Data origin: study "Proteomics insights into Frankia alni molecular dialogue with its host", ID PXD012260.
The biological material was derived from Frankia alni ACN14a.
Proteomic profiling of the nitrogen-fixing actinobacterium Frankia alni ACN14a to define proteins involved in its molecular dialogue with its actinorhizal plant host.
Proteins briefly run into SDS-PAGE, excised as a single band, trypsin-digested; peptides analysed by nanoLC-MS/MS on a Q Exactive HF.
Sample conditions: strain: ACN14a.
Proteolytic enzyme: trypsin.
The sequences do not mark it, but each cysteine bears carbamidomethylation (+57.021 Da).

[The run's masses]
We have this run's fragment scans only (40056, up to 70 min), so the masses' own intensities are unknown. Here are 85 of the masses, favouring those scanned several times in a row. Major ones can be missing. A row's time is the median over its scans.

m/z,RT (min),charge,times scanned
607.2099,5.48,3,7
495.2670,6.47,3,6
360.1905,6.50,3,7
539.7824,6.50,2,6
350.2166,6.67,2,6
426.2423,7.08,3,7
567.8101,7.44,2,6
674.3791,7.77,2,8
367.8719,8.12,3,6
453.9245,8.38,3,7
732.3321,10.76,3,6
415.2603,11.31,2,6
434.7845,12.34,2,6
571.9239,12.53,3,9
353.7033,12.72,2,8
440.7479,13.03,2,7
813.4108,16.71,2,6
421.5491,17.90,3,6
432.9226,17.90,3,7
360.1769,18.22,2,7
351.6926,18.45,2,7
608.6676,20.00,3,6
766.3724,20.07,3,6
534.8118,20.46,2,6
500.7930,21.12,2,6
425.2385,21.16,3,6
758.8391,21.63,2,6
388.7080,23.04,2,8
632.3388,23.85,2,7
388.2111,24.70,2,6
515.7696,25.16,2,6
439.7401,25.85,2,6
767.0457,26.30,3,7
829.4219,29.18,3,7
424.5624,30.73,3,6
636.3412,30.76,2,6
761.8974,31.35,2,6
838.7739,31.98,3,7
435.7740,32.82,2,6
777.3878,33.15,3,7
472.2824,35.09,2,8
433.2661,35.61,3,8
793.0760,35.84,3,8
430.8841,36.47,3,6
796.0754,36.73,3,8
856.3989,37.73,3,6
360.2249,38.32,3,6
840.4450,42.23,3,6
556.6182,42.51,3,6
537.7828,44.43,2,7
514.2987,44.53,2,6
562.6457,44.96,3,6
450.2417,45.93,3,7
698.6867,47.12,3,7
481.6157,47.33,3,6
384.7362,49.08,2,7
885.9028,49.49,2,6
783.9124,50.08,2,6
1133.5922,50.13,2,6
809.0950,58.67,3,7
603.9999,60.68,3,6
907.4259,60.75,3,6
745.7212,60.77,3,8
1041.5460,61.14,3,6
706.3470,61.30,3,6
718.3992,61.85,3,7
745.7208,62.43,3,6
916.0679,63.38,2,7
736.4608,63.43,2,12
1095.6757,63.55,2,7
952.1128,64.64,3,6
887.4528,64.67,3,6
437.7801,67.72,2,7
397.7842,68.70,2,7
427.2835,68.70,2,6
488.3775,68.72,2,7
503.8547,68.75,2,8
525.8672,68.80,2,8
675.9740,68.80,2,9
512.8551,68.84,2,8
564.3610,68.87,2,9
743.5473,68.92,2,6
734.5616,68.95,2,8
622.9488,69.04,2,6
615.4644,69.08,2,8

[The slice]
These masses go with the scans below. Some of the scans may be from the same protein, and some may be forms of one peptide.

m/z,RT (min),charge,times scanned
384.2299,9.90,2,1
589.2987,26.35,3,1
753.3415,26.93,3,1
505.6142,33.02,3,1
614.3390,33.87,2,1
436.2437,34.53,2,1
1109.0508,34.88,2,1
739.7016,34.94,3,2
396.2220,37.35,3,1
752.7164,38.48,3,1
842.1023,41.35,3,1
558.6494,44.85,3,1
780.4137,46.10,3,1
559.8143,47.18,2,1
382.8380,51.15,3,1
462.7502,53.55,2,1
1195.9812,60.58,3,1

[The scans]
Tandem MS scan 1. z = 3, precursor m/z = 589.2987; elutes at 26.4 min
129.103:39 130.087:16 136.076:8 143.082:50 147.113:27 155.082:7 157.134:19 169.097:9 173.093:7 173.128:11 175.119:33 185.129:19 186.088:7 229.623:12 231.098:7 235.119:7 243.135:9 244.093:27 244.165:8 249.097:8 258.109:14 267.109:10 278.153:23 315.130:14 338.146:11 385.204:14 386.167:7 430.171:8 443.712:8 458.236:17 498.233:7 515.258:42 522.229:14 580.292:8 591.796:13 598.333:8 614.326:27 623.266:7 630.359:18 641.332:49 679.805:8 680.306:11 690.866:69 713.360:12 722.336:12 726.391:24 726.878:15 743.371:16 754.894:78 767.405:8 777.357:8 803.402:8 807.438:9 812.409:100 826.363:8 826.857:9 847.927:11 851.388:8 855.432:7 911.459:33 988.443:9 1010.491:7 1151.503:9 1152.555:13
Sequences that fit: {"AADGAVVRDPAEVGPGER": "99%"}
Peak identities:
  812.409 y(16)(2+)
  754.894 y(15)(2+)
  690.866 y(13)(2+)
  143.082 b(2)
  641.332 y(12)(2+)
  515.258 y(5)
  911.459 y(9)
  175.119 y(1)
  244.093 internal ADG
  614.326 y(6)
  726.391 y(14)(2+)
  458.236 y(4)
  743.371 y(7)
  315.130 b(4)
  258.109 b(3)
  1152.555 b(12)
  591.796 y(11)(2+)
  229.623 y(4)(2+)
  847.927 y(17)(2+)
  169.097 internal PA
  803.402 y(16)-H2O(2+)
  155.082 internal GP
  386.167 b(5)
  498.233 y(5)-NH3
  855.432 b(9)
Another precursor seems to contribute: IAEHYYHESIDEMK [z=3] - y(1) 147.113, b(2) 185.129, y(2) 278.153, y(6) 722.336, b(6) 777.357, y(7) 851.388, y(8) 988.443, y(9) 1151.503

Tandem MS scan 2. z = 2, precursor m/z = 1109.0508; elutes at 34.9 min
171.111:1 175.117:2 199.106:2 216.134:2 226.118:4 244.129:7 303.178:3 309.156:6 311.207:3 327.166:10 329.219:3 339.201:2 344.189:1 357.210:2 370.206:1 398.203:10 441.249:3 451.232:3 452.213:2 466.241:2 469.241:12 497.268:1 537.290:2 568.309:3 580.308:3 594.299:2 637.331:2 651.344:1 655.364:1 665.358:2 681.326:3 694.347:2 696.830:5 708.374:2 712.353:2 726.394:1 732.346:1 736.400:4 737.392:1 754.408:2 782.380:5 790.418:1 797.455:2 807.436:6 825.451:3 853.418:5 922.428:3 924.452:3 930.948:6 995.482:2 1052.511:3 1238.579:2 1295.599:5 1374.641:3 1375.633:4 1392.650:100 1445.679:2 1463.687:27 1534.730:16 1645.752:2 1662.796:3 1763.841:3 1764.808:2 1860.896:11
Sequences that fit: {"VGSLPTQAAPGEGGAAATSGAYGAR": "99%"}
Peak identities:
  1392.650 y(16)
  1463.687 y(17)
  1534.730 y(18)
  469.241 internal PTQAA
  1860.896 y(21)
  327.166 internal PTQ
  398.203 internal PTQA
  244.129 b(3)
  930.948 y(21)(2+)
  807.436 b(9)-H2O
  309.156 internal PTQ-H2O
  696.830 y(16)(2+)
  782.380 y(8)
  1295.599 y(15)
  853.418 y(9)
  736.400 b(8)-H2O
  1375.633 y(16)-NH3
  226.118 b(3)-H2O
  825.451 b(9)
  681.326 y(7)
  1662.796 y(19)
  1763.841 y(20)
  1374.641 y(16)-H2O
  924.452 y(10)
  329.219 a(4)
  303.178 y(3)
  1052.511 y(12)
  922.428 y(21)-NH3(2+)
  594.299 y(6)
  1238.579 y(14)
  216.134 a(3)
  754.408 b(8)
  339.201 b(4)-H2O
  466.241 y(4)
  199.106 internal PT
  797.455 a(9)
  665.358 b(7)-H2O
  357.210 b(4)
  995.482 y(11)
  175.117 y(1)
  1445.679 y(17)-H2O
  1645.752 y(19)-NH3
  171.111 internal PT-CO
  737.392 b(8)-NH3
  732.346 y(17)(2+)

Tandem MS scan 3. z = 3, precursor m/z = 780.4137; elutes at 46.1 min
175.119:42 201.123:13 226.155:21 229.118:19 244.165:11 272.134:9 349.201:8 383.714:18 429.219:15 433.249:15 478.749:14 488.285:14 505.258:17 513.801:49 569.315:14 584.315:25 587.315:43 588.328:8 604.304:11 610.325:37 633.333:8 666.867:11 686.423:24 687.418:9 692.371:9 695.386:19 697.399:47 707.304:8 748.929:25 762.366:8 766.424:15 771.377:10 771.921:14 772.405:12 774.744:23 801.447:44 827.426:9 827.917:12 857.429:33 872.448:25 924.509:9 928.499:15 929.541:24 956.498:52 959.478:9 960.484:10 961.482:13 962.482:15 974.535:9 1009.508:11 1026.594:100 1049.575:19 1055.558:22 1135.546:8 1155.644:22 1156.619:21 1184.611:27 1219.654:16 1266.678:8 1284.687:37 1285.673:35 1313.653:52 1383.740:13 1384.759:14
Sequences that fit: {"RDQALICVVEEPKDVVAIER": "90%"}
Peak identities:
  1026.594 y(9)
  956.498 b(8)
  1313.653 b(11)
  513.801 y(9)(2+)
  697.399 b(6)
  801.447 y(7)
  175.119 y(1)
  1284.687 y(11)
  857.429 b(7)
  1184.611 b(10)
  584.315 b(5)
  929.541 y(8)
  686.423 y(6)
  774.744 prec-NH3(3+)
  1155.644 y(10)
  1055.558 b(9)
  226.155 internal PK
  1156.619 a(10)
  229.118 internal VE
  928.499 a(8)
  429.219 b(7)(2+)
  488.285 y(4)
  569.315 y(10)-H2O(2+)
  478.749 b(8)(2+)
  201.123 internal VE-CO
  1383.740 y(12)
  272.134 b(2)
  827.426 b(14)(2+)
  692.371 y(12)(2+)
  349.201 b(6)(2+)
  1266.678 y(11)-H2O

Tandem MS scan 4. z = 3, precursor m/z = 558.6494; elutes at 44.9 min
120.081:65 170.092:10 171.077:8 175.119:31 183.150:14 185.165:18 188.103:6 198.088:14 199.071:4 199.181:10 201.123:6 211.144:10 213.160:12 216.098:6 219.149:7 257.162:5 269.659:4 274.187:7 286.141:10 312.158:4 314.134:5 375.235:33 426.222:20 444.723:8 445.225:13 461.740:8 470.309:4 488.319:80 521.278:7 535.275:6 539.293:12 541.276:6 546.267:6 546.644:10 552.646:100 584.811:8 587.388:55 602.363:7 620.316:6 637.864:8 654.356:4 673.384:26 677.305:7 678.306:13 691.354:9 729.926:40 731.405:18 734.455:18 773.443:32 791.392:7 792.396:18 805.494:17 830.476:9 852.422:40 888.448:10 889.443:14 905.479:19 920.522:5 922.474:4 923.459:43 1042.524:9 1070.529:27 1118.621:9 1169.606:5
Sequences that fit: {"QSIARPTDAFVLTVR": "99%"}
Peak identities:
  552.646 prec-H2O(3+)
  488.319 y(4)
  120.081 imm(F)
  587.388 y(5)
  923.459 b(9)-NH3
  852.422 b(8)-NH3
  729.926 y(13)(2+)
  375.235 y(3)
  773.443 y(14)(2+)
  175.119 y(1)
  1070.529 b(10)-NH3
  673.384 y(12)(2+)
  426.222 b(8)-H2O(2+)
  734.455 y(6)
  805.494 y(7)
  198.088 b(2)-H2O
  539.293 b(5)-NH3
  1118.621 y(10)
  461.740 b(9)-H2O(2+)
  584.811 b(11)-H2O(2+)
  637.864 y(11)(2+)
  274.187 y(2)
  201.123 internal SI
  535.275 b(10)-H2O(2+)
  188.103 a(2)
  216.098 b(2)
  314.134 internal PTD
  1169.606 b(11)-NH3
  257.162 y(2)-NH3
  920.522 y(8)
  470.309 y(4)-H2O
  922.474 b(9)-H2O
  199.071 b(2)-NH3
  269.659 b(5)-H2O(2+)
  312.158 b(3)-NH3
Another precursor seems to contribute: LVLTASGGPFR [z=2] - b(2) 213.160, y(6) 620.316, y(7) 691.354, y(8) 792.396, y(9) 905.479

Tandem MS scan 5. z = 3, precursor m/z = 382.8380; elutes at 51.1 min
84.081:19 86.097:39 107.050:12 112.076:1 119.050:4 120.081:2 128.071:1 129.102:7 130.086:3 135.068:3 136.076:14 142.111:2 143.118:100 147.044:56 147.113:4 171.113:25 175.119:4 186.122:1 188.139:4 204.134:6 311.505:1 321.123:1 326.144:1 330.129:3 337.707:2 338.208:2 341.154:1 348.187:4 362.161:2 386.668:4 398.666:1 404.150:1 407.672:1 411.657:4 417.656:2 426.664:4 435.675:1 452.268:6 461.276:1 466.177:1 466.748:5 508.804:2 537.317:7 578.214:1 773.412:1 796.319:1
Sequences that fit: unknown

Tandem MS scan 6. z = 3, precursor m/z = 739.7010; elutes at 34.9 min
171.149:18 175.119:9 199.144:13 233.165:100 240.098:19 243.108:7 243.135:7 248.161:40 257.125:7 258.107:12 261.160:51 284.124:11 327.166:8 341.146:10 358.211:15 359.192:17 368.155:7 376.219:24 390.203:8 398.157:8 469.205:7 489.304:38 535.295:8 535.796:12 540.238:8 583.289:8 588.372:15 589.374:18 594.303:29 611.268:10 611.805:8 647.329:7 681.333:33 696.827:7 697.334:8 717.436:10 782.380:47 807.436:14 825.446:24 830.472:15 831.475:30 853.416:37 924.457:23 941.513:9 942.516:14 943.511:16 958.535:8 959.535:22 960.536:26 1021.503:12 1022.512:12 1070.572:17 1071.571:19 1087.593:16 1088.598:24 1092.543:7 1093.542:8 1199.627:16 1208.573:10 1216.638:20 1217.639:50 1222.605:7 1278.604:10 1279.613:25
Same neutral mass as scan 2, in a different charge state and at about the same time. The peaks in common include scan 2's b(9), y(1), y(6), y(7), y(8), y(9), y(10) and y(16)(2+).
Sequences that fit: {"VGSLPTQAAPGEGGAAATSGAYGAR": "90%"}
Peak identities:
  782.380 y(8)
  853.416 y(9)
  681.333 y(7)
  594.303 y(6)
  825.446 b(9)
  924.457 y(10)
  807.436 b(9)-H2O
  284.124 internal PGE
  341.146 internal PGEG
  175.119 y(1)
  327.166 internal PTQ
  697.334 y(16)(2+)+i
  696.827 y(16)(2+)
  1222.605 b(14)
  257.125 internal GGAA
  469.205 internal PGEGGA
Another precursor seems to contribute: FLEQQNQVLQTK [z=2] - y(2) 248.161, b(2) 261.160, y(3) 376.219, b(3) 390.203, y(4) 489.304, y(5) 588.372, y(7) 830.472, y(8) 958.535

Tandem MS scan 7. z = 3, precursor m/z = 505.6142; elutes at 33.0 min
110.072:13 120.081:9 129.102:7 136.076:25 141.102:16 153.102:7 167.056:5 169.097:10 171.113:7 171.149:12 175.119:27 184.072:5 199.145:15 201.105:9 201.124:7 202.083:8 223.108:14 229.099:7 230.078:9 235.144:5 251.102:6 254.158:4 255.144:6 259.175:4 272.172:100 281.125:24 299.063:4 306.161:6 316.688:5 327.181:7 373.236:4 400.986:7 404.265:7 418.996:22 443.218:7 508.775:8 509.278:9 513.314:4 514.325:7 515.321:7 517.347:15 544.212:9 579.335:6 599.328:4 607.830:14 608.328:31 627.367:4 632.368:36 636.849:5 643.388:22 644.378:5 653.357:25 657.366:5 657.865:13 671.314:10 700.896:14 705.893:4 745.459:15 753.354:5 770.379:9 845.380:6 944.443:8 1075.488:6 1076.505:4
Sequences that fit: {"NDADRVVIDLTRK": "99%"}
Peak identities:
  632.368 y(5)
  643.388 y(11)(2+)
  517.347 y(4)
  745.459 y(6)
  700.896 y(12)(2+)
  671.314 b(6)
  770.379 b(7)
  230.078 b(2)
  202.083 a(2)
  404.265 y(3)
  129.102 y(1)-H2O
  316.688 y(5)(2+)
  753.354 b(7)-NH3
  373.236 y(6)(2+)
  259.175 y(4)(2+)

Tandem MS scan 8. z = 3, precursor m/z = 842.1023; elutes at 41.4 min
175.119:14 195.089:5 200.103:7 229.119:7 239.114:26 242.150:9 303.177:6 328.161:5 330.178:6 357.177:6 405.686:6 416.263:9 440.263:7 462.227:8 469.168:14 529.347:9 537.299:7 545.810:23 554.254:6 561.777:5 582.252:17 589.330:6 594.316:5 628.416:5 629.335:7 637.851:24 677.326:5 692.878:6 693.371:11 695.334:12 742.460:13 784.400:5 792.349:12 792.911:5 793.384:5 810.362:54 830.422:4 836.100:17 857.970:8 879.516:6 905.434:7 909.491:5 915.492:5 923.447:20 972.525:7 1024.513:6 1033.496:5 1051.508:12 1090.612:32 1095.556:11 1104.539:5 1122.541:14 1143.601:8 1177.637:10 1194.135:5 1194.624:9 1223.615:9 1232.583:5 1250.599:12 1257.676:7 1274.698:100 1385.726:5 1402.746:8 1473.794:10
Sequences that fit: {"HTDDILDIQAQPSPNHNVIIQR": "99%"}
Peak identities:
  1274.698 y(11)
  810.362 b(7)
  1090.612 y(9)
  239.114 b(2)
  637.851 y(11)(2+)
  545.810 y(9)(2+)
  923.447 b(8)
  582.252 b(5)
  836.100 prec-H2O(3+)
  1122.541 b(10)
  175.119 y(1)
  469.168 b(4)
  742.460 y(6)
  695.334 b(6)
  1051.508 b(9)
  1250.599 b(11)
  792.349 b(7)-H2O
  693.371 y(12)-NH3(2+)
  1473.794 y(13)
  1177.637 y(10)
  242.150 internal IQ
  529.347 y(4)
  416.263 y(3)
  462.227 b(8)(2+)
  1143.601 y(20)(2+)
  1402.746 y(12)
  857.970 y(15)(2+)
  1257.676 y(11)-NH3
  440.263 y(7)(2+)
  905.434 b(8)-H2O
  229.119 internal DI
  200.103 internal QA
  629.335 y(11)-NH3(2+)
  537.299 y(9)-NH3(2+)
  879.516 y(7)
  692.878 y(12)-H2O(2+)
  589.330 y(10)(2+)
  357.177 internal DIQ
  303.177 y(2)
  554.254 a(5)
  405.686 b(7)(2+)
  915.492 y(16)(2+)
  1194.135 y(21)(2+)
  1385.726 y(12)-NH3
  1232.583 b(11)-H2O
  561.777 b(10)(2+)
  628.416 y(5)
  677.326 b(6)-H2O
  792.911 y(14)-NH3(2+)
  1104.539 b(10)-H2O
  1033.496 b(9)-H2O
  328.161 internal QAQ

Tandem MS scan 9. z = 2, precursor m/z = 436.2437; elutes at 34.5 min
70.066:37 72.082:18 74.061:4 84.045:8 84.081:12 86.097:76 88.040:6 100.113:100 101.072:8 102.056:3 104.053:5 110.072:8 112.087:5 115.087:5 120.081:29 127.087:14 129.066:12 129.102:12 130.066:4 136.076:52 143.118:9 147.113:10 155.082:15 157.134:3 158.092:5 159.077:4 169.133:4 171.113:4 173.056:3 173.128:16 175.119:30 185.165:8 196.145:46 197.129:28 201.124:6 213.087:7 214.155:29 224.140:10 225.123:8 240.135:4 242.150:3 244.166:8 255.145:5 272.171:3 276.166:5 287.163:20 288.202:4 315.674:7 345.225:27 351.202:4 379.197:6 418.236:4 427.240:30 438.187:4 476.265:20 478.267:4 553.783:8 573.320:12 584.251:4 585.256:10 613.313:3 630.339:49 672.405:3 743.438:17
Sequences that fit: {"QIGPMGLR": "99%"}
Peak identities:
  86.097 imm(L/I)
  630.339 y(6)
  70.066 imm(P)
  175.119 y(1)
  427.240 prec-H2O(2+)
  214.155 a(2)
  345.225 y(3)
  476.265 y(4)
  287.163 y(5)(2+)
  155.082 internal GP
  127.087 internal GP-CO
  573.320 y(5)
  224.140 b(2)-H2O
  143.118 internal IG-CO
  101.072 a(1)
  84.045 imm(Q-NH3)
  225.123 b(2)-NH3
  315.674 y(6)(2+)
  379.197 b(4)-NH3
  158.092 y(1)-NH3
  104.053 imm(M)
  112.087 imm(R-NH3)
  288.202 y(2)
  171.113 internal IG
  613.313 y(6)-NH3
  242.150 b(2)

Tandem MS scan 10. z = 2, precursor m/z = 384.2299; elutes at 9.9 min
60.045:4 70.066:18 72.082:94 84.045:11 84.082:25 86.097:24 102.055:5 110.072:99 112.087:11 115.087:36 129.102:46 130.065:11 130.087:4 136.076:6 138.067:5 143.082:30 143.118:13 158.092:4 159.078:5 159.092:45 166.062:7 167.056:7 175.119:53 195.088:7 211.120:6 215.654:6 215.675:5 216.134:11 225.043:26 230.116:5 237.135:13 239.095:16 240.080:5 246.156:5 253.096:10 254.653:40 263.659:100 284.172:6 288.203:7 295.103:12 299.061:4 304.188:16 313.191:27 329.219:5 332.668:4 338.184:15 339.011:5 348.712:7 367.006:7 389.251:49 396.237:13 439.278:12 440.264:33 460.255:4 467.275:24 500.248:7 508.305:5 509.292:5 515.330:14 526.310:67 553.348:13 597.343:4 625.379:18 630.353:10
Sequences that fit: {"AAVHTLR": "99%"}
Peak identities:
  263.659 y(4)(2+)
  110.072 imm(H)
  72.082 imm(V)
  526.310 y(4)
  175.119 y(1)
  389.251 y(3)
  254.653 y(4)-H2O(2+)
  115.087 a(2)
  143.082 b(2)
  313.191 y(5)(2+)
  86.097 imm(L/I)
  625.379 y(5)
  304.188 y(5)-H2O(2+)
  338.184 internal VHT
  237.135 internal VH
  112.087 imm(R-NH3)
  348.712 y(6)(2+)
  288.203 y(2)
  158.092 y(1)-NH3

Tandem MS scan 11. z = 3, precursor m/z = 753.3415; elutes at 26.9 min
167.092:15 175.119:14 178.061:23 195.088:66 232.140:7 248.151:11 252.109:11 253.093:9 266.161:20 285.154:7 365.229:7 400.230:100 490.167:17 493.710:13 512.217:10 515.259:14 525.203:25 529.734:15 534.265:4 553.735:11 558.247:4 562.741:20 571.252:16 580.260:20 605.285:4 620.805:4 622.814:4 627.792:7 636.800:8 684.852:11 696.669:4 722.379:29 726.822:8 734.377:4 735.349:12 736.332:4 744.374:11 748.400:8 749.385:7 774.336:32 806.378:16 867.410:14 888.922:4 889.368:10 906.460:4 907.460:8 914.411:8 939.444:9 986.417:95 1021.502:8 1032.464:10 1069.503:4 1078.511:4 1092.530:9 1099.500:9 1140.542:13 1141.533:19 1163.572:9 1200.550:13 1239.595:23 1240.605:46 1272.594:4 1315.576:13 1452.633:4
Sequences that fit: {"GHGSADPIAHDTLPDGSDDPAGR": "99%"}
Peak identities:
  400.230 y(4)
  986.417 y(10)
  195.088 b(2)
  774.336 y(8)
  525.203 b(6)
  580.260 b(12)(2+)
  571.252 b(12)-H2O(2+)
  806.378 b(9)
  167.092 a(2)
  529.734 b(11)(2+)
  867.410 y(17)(2+)
  515.259 y(5)
  175.119 y(1)
  1315.576 y(13)
  1200.550 y(12)
  493.710 y(10)(2+)
  735.349 b(8)
  252.109 b(3)
  1032.464 y(21)(2+)
  889.368 y(9)
  1099.500 y(11)
  253.093 internal HD
  726.822 y(14)(2+)
  636.800 b(13)(2+)
  232.140 y(2)
  627.792 b(13)-H2O(2+)
  534.265 internal PIAHD
  1452.633 y(14)
  1272.594 b(13)

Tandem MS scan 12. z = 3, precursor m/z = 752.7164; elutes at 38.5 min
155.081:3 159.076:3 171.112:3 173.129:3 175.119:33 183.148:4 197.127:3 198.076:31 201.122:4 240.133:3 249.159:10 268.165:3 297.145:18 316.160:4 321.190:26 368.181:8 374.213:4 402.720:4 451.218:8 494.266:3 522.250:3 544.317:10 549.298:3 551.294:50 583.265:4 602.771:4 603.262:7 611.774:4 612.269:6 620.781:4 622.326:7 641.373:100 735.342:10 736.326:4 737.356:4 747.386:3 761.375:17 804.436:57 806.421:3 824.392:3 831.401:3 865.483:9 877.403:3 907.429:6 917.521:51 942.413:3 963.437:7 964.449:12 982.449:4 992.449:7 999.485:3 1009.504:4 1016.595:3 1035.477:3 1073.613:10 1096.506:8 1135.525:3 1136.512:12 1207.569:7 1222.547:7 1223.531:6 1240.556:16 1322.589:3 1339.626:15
Sequences that fit: {"GSLVHQDSTGNSGVIYPGLAQR": "99%"}
Peak identities:
  641.373 y(6)
  804.436 y(7)
  917.521 y(8)
  175.119 y(1)
  321.190 y(6)(2+)
  1240.556 b(13)
  1339.626 b(14)
  964.449 b(10)-H2O
  544.317 y(5)
  1073.613 y(10)
  1096.506 b(11)
  1222.547 b(13)-H2O
  622.326 b(6)
  907.429 b(9)-H2O
  1223.531 b(13)-NH3
  612.269 b(13)-NH3(2+)
  982.449 b(10)
  737.356 b(7)
  611.774 b(13)-H2O(2+)
  402.720 y(7)(2+)
  620.781 b(13)(2+)
  374.213 y(3)
  201.122 internal SL
  583.265 b(12)-H2O(2+)
  494.266 b(5)
  824.392 b(8)
  268.165 internal PGL
  171.112 internal GL
  240.133 b(3)-H2O
  1016.595 y(9)
  173.129 internal SL-CO
  155.081 internal PG
  159.076 internal TG
  1322.589 b(14)-NH3

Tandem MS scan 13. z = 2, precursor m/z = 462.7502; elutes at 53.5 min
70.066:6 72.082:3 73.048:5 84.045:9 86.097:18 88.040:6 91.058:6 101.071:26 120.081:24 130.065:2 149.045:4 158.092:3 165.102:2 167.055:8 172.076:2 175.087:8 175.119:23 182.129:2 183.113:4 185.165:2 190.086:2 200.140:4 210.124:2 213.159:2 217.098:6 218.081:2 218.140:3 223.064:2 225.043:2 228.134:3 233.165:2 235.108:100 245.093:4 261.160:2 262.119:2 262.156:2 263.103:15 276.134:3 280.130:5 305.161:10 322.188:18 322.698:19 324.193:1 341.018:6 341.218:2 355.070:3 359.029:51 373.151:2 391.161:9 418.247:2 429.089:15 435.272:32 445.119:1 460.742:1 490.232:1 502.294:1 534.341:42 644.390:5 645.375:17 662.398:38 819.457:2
Sequences that fit: {"DFQVIFR": "99%"}
Peak identities:
  235.108 a(2)
  534.341 y(4)
  662.398 y(5)
  435.272 y(3)
  101.071 imm(Q)
  120.081 imm(F)
  175.119 y(1)
  322.188 y(2)
  86.097 imm(L/I)
  645.375 y(5)-NH3
  263.103 b(2)
  305.161 y(2)-NH3
  84.045 imm(Q-NH3)
  391.161 b(3)
  88.040 a(1)
  245.093 b(2)-H2O
  200.140 internal QV-CO
  228.134 internal QV
  72.082 imm(V)
  158.092 y(1)-NH3
  276.134 internal FQ
  418.247 y(3)-NH3
  233.165 internal IF-CO
  185.165 internal VI-CO
  261.160 internal IF
  373.151 b(3)-H2O
  213.159 internal VI
  341.218 internal QVI
  490.232 b(4)

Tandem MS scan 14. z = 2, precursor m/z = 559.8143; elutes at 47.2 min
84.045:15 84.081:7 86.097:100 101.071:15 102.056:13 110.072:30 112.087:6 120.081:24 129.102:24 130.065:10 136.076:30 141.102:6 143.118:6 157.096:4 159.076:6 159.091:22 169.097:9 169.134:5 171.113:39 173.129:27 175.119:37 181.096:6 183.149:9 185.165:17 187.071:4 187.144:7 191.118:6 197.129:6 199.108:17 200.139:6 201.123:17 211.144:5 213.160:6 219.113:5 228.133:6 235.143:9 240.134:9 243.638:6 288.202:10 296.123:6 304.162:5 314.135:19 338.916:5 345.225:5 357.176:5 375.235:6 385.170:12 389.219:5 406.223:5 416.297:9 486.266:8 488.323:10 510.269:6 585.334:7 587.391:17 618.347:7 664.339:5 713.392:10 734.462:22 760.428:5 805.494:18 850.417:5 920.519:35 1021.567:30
Relative to scan 4, this peptide measures about 555.31 Da lighter. The peaks in common include that scan's y(1), y(3), y(4), y(5), y(6), y(7) and y(8).
Sequences that fit: {"PTDAFVLTVR": "99%"}
Peak identities:
  86.097 imm(L/I)
  171.113 a(2)
  175.119 y(1)
  920.519 y(8)
  1021.567 y(9)
  173.129 internal TV-CO
  120.081 imm(F)
  734.462 y(6)
  314.135 b(3)
  805.494 y(7)
  199.108 b(2)
  185.165 internal VL-CO
  201.123 internal TV
  587.391 y(5)
  385.170 b(4)
  488.323 y(4)
  159.076 internal DA-CO
  375.235 y(3)
  213.160 internal VL
  191.118 internal AF-CO
  112.087 imm(R-NH3)
  296.123 b(3)-H2O
  181.096 b(2)-H2O
  357.176 a(4)
  219.113 internal AF
  187.071 internal DA

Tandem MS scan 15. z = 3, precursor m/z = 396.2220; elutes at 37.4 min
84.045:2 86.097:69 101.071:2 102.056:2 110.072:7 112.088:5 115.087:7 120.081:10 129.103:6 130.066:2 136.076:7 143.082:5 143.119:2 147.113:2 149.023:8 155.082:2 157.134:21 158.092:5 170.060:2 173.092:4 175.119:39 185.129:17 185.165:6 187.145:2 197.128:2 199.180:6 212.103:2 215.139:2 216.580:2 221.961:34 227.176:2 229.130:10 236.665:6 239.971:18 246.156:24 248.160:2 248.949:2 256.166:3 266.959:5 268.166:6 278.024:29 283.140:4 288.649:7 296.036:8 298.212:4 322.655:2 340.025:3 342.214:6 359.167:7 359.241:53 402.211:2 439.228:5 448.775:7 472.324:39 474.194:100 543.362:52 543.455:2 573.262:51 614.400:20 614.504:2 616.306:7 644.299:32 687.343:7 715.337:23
Sequences that fit: {"RSDDVAALLAR": "99%"}
Peak identities:
  474.194 b(4)
  86.097 imm(L/I)
  359.241 y(3)
  543.362 y(5)
  573.262 b(5)
  175.119 y(1)
  472.324 y(4)
  644.299 b(6)
  246.156 y(2)
  715.337 b(7)
  157.134 internal AL-CO
  614.400 y(6)
  185.129 internal AL
  229.130 y(2)-NH3
  616.306 a(6)
  115.087 internal AA-CO
  687.343 a(7)
  359.167 b(3)
  199.180 internal LL-CO
  342.214 y(3)-NH3
  236.665 y(4)(2+)
  112.088 imm(R-NH3)
  143.082 internal AA
  158.092 y(1)-NH3
  298.212 internal ALL
  256.166 internal AAL
  227.176 internal LL
  322.655 b(6)(2+)

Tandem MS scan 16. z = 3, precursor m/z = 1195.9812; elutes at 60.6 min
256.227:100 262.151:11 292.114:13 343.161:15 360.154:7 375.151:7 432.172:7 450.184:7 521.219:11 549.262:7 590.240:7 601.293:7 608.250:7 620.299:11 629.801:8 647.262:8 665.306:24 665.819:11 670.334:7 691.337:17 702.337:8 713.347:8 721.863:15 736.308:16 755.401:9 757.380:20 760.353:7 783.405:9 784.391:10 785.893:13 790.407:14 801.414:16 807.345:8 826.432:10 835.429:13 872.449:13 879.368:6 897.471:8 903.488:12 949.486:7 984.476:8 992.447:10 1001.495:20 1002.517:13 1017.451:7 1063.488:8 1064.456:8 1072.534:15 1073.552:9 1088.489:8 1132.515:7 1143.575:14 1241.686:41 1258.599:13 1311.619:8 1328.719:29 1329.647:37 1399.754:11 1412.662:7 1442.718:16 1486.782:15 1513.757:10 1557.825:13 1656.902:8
Sequences that fit: unidentified

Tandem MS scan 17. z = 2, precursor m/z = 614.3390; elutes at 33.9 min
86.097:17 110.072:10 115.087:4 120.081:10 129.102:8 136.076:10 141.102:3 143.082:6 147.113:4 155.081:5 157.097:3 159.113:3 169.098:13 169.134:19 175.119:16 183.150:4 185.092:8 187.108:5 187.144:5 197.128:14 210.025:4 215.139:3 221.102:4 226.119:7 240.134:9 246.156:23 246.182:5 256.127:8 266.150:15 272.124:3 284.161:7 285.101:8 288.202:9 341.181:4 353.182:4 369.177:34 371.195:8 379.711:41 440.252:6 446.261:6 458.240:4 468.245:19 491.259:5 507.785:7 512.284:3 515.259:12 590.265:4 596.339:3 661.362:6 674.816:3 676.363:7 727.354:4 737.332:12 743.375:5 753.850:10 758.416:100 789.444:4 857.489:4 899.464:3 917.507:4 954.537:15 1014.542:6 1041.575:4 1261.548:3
Sequences that fit: {"VSSPVPGLTQSR": "99%"}
Peak identities:
  758.416 y(7)
  379.711 y(7)(2+)
  169.134 internal PV-CO
  86.097 imm(L/I)
  175.119 y(1)
  266.150 internal SPV-H2O
  954.537 y(9)
  197.128 internal PV
  169.098 b(2)-H2O
  256.127 b(3)-H2O
  185.092 internal SP
  371.195 b(4)
  284.161 internal SPV
  661.362 y(6)
  155.081 internal PG
  187.144 internal LT-CO
  491.259 y(4)
  187.108 b(2)
  1041.575 y(10)
  857.489 y(8)
  353.182 b(4)-H2O
  512.284 y(10)-H2O(2+)
  157.097 internal SP-CO
  215.139 internal LT
  159.113 a(2)
  272.124 internal SSP

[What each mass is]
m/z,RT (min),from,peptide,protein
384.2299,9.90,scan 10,AAVHTLR,OmpA-like domain-containing protein (Q0RUH5)
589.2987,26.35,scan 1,AADGAVVRDPAEVGPGER,xseA
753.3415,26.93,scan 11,GHGSADPIAHDTLPDGSDDPAGR,OmpA-like domain-containing protein (Q0RUH5)
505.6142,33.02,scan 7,NDADRVVIDLTRK,HTH cro/C1-type domain-containing protein (Q0REN2)
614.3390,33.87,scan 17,VSSPVPGLTQSR,HTH cro/C1-type domain-containing protein (Q0REN2)
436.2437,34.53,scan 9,QIGPMGLR,recR
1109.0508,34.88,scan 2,VGSLPTQAAPGEGGAAATSGAYGAR,HTH cro/C1-type domain-containing protein (Q0REN2)
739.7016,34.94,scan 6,VGSLPTQAAPGEGGAAATSGAYGAR,HTH cro/C1-type domain-containing protein (Q0REN2)
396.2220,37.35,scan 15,RSDDVAALLAR,xseA
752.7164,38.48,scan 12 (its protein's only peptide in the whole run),GSLVHQDSTGNSGVIYPGLAQR,PIRIN-like protein (Q0RQ19) (rests on one peptide)
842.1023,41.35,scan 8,HTDDILDIQAQPSPNHNVIIQR,HTH cro/C1-type domain-containing protein (Q0REN2)
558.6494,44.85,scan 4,QSIARPTDAFVLTVR,HTH cro/C1-type domain-containing protein (Q0REN2)
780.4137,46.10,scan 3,RDQALICVVEEPKDVVAIER,recR
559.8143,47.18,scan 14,PTDAFVLTVR,HTH cro/C1-type domain-containing protein (Q0REN2)
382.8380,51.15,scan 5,no label,-
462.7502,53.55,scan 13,DFQVIFR,HTH cro/C1-type domain-containing protein (Q0REN2)
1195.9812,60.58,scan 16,no label,-

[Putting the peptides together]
- Scans 1 and 15: 2 peptides of Exodeoxyribonuclease 7 large subunit (xseA, Q0RCQ2). These scans cover residues 260-270 and 312-329 of its 346 residues.
- Scans 2, 4, 6, 7, 8, 13, 14 and 17: 7 peptides of HTH cro/C1-type domain-containing protein (FRAAL5443, Q0REN2). These scans cover residues 28-34, 47-58, 120-144, 187-208, 251-265 and 297-309 of its 328 residues.
- Scans 3 and 9: 2 peptides of Recombination protein RecR (recR, Q0RT19). These scans cover residues 76-95 and 158-165 of its 199 residues.
- Scans 10 and 11: 2 peptides of OmpA-like domain-containing protein (FRAAL0082, Q0RUH5). These scans cover residues 17-23 and 133-155 of its 168 residues.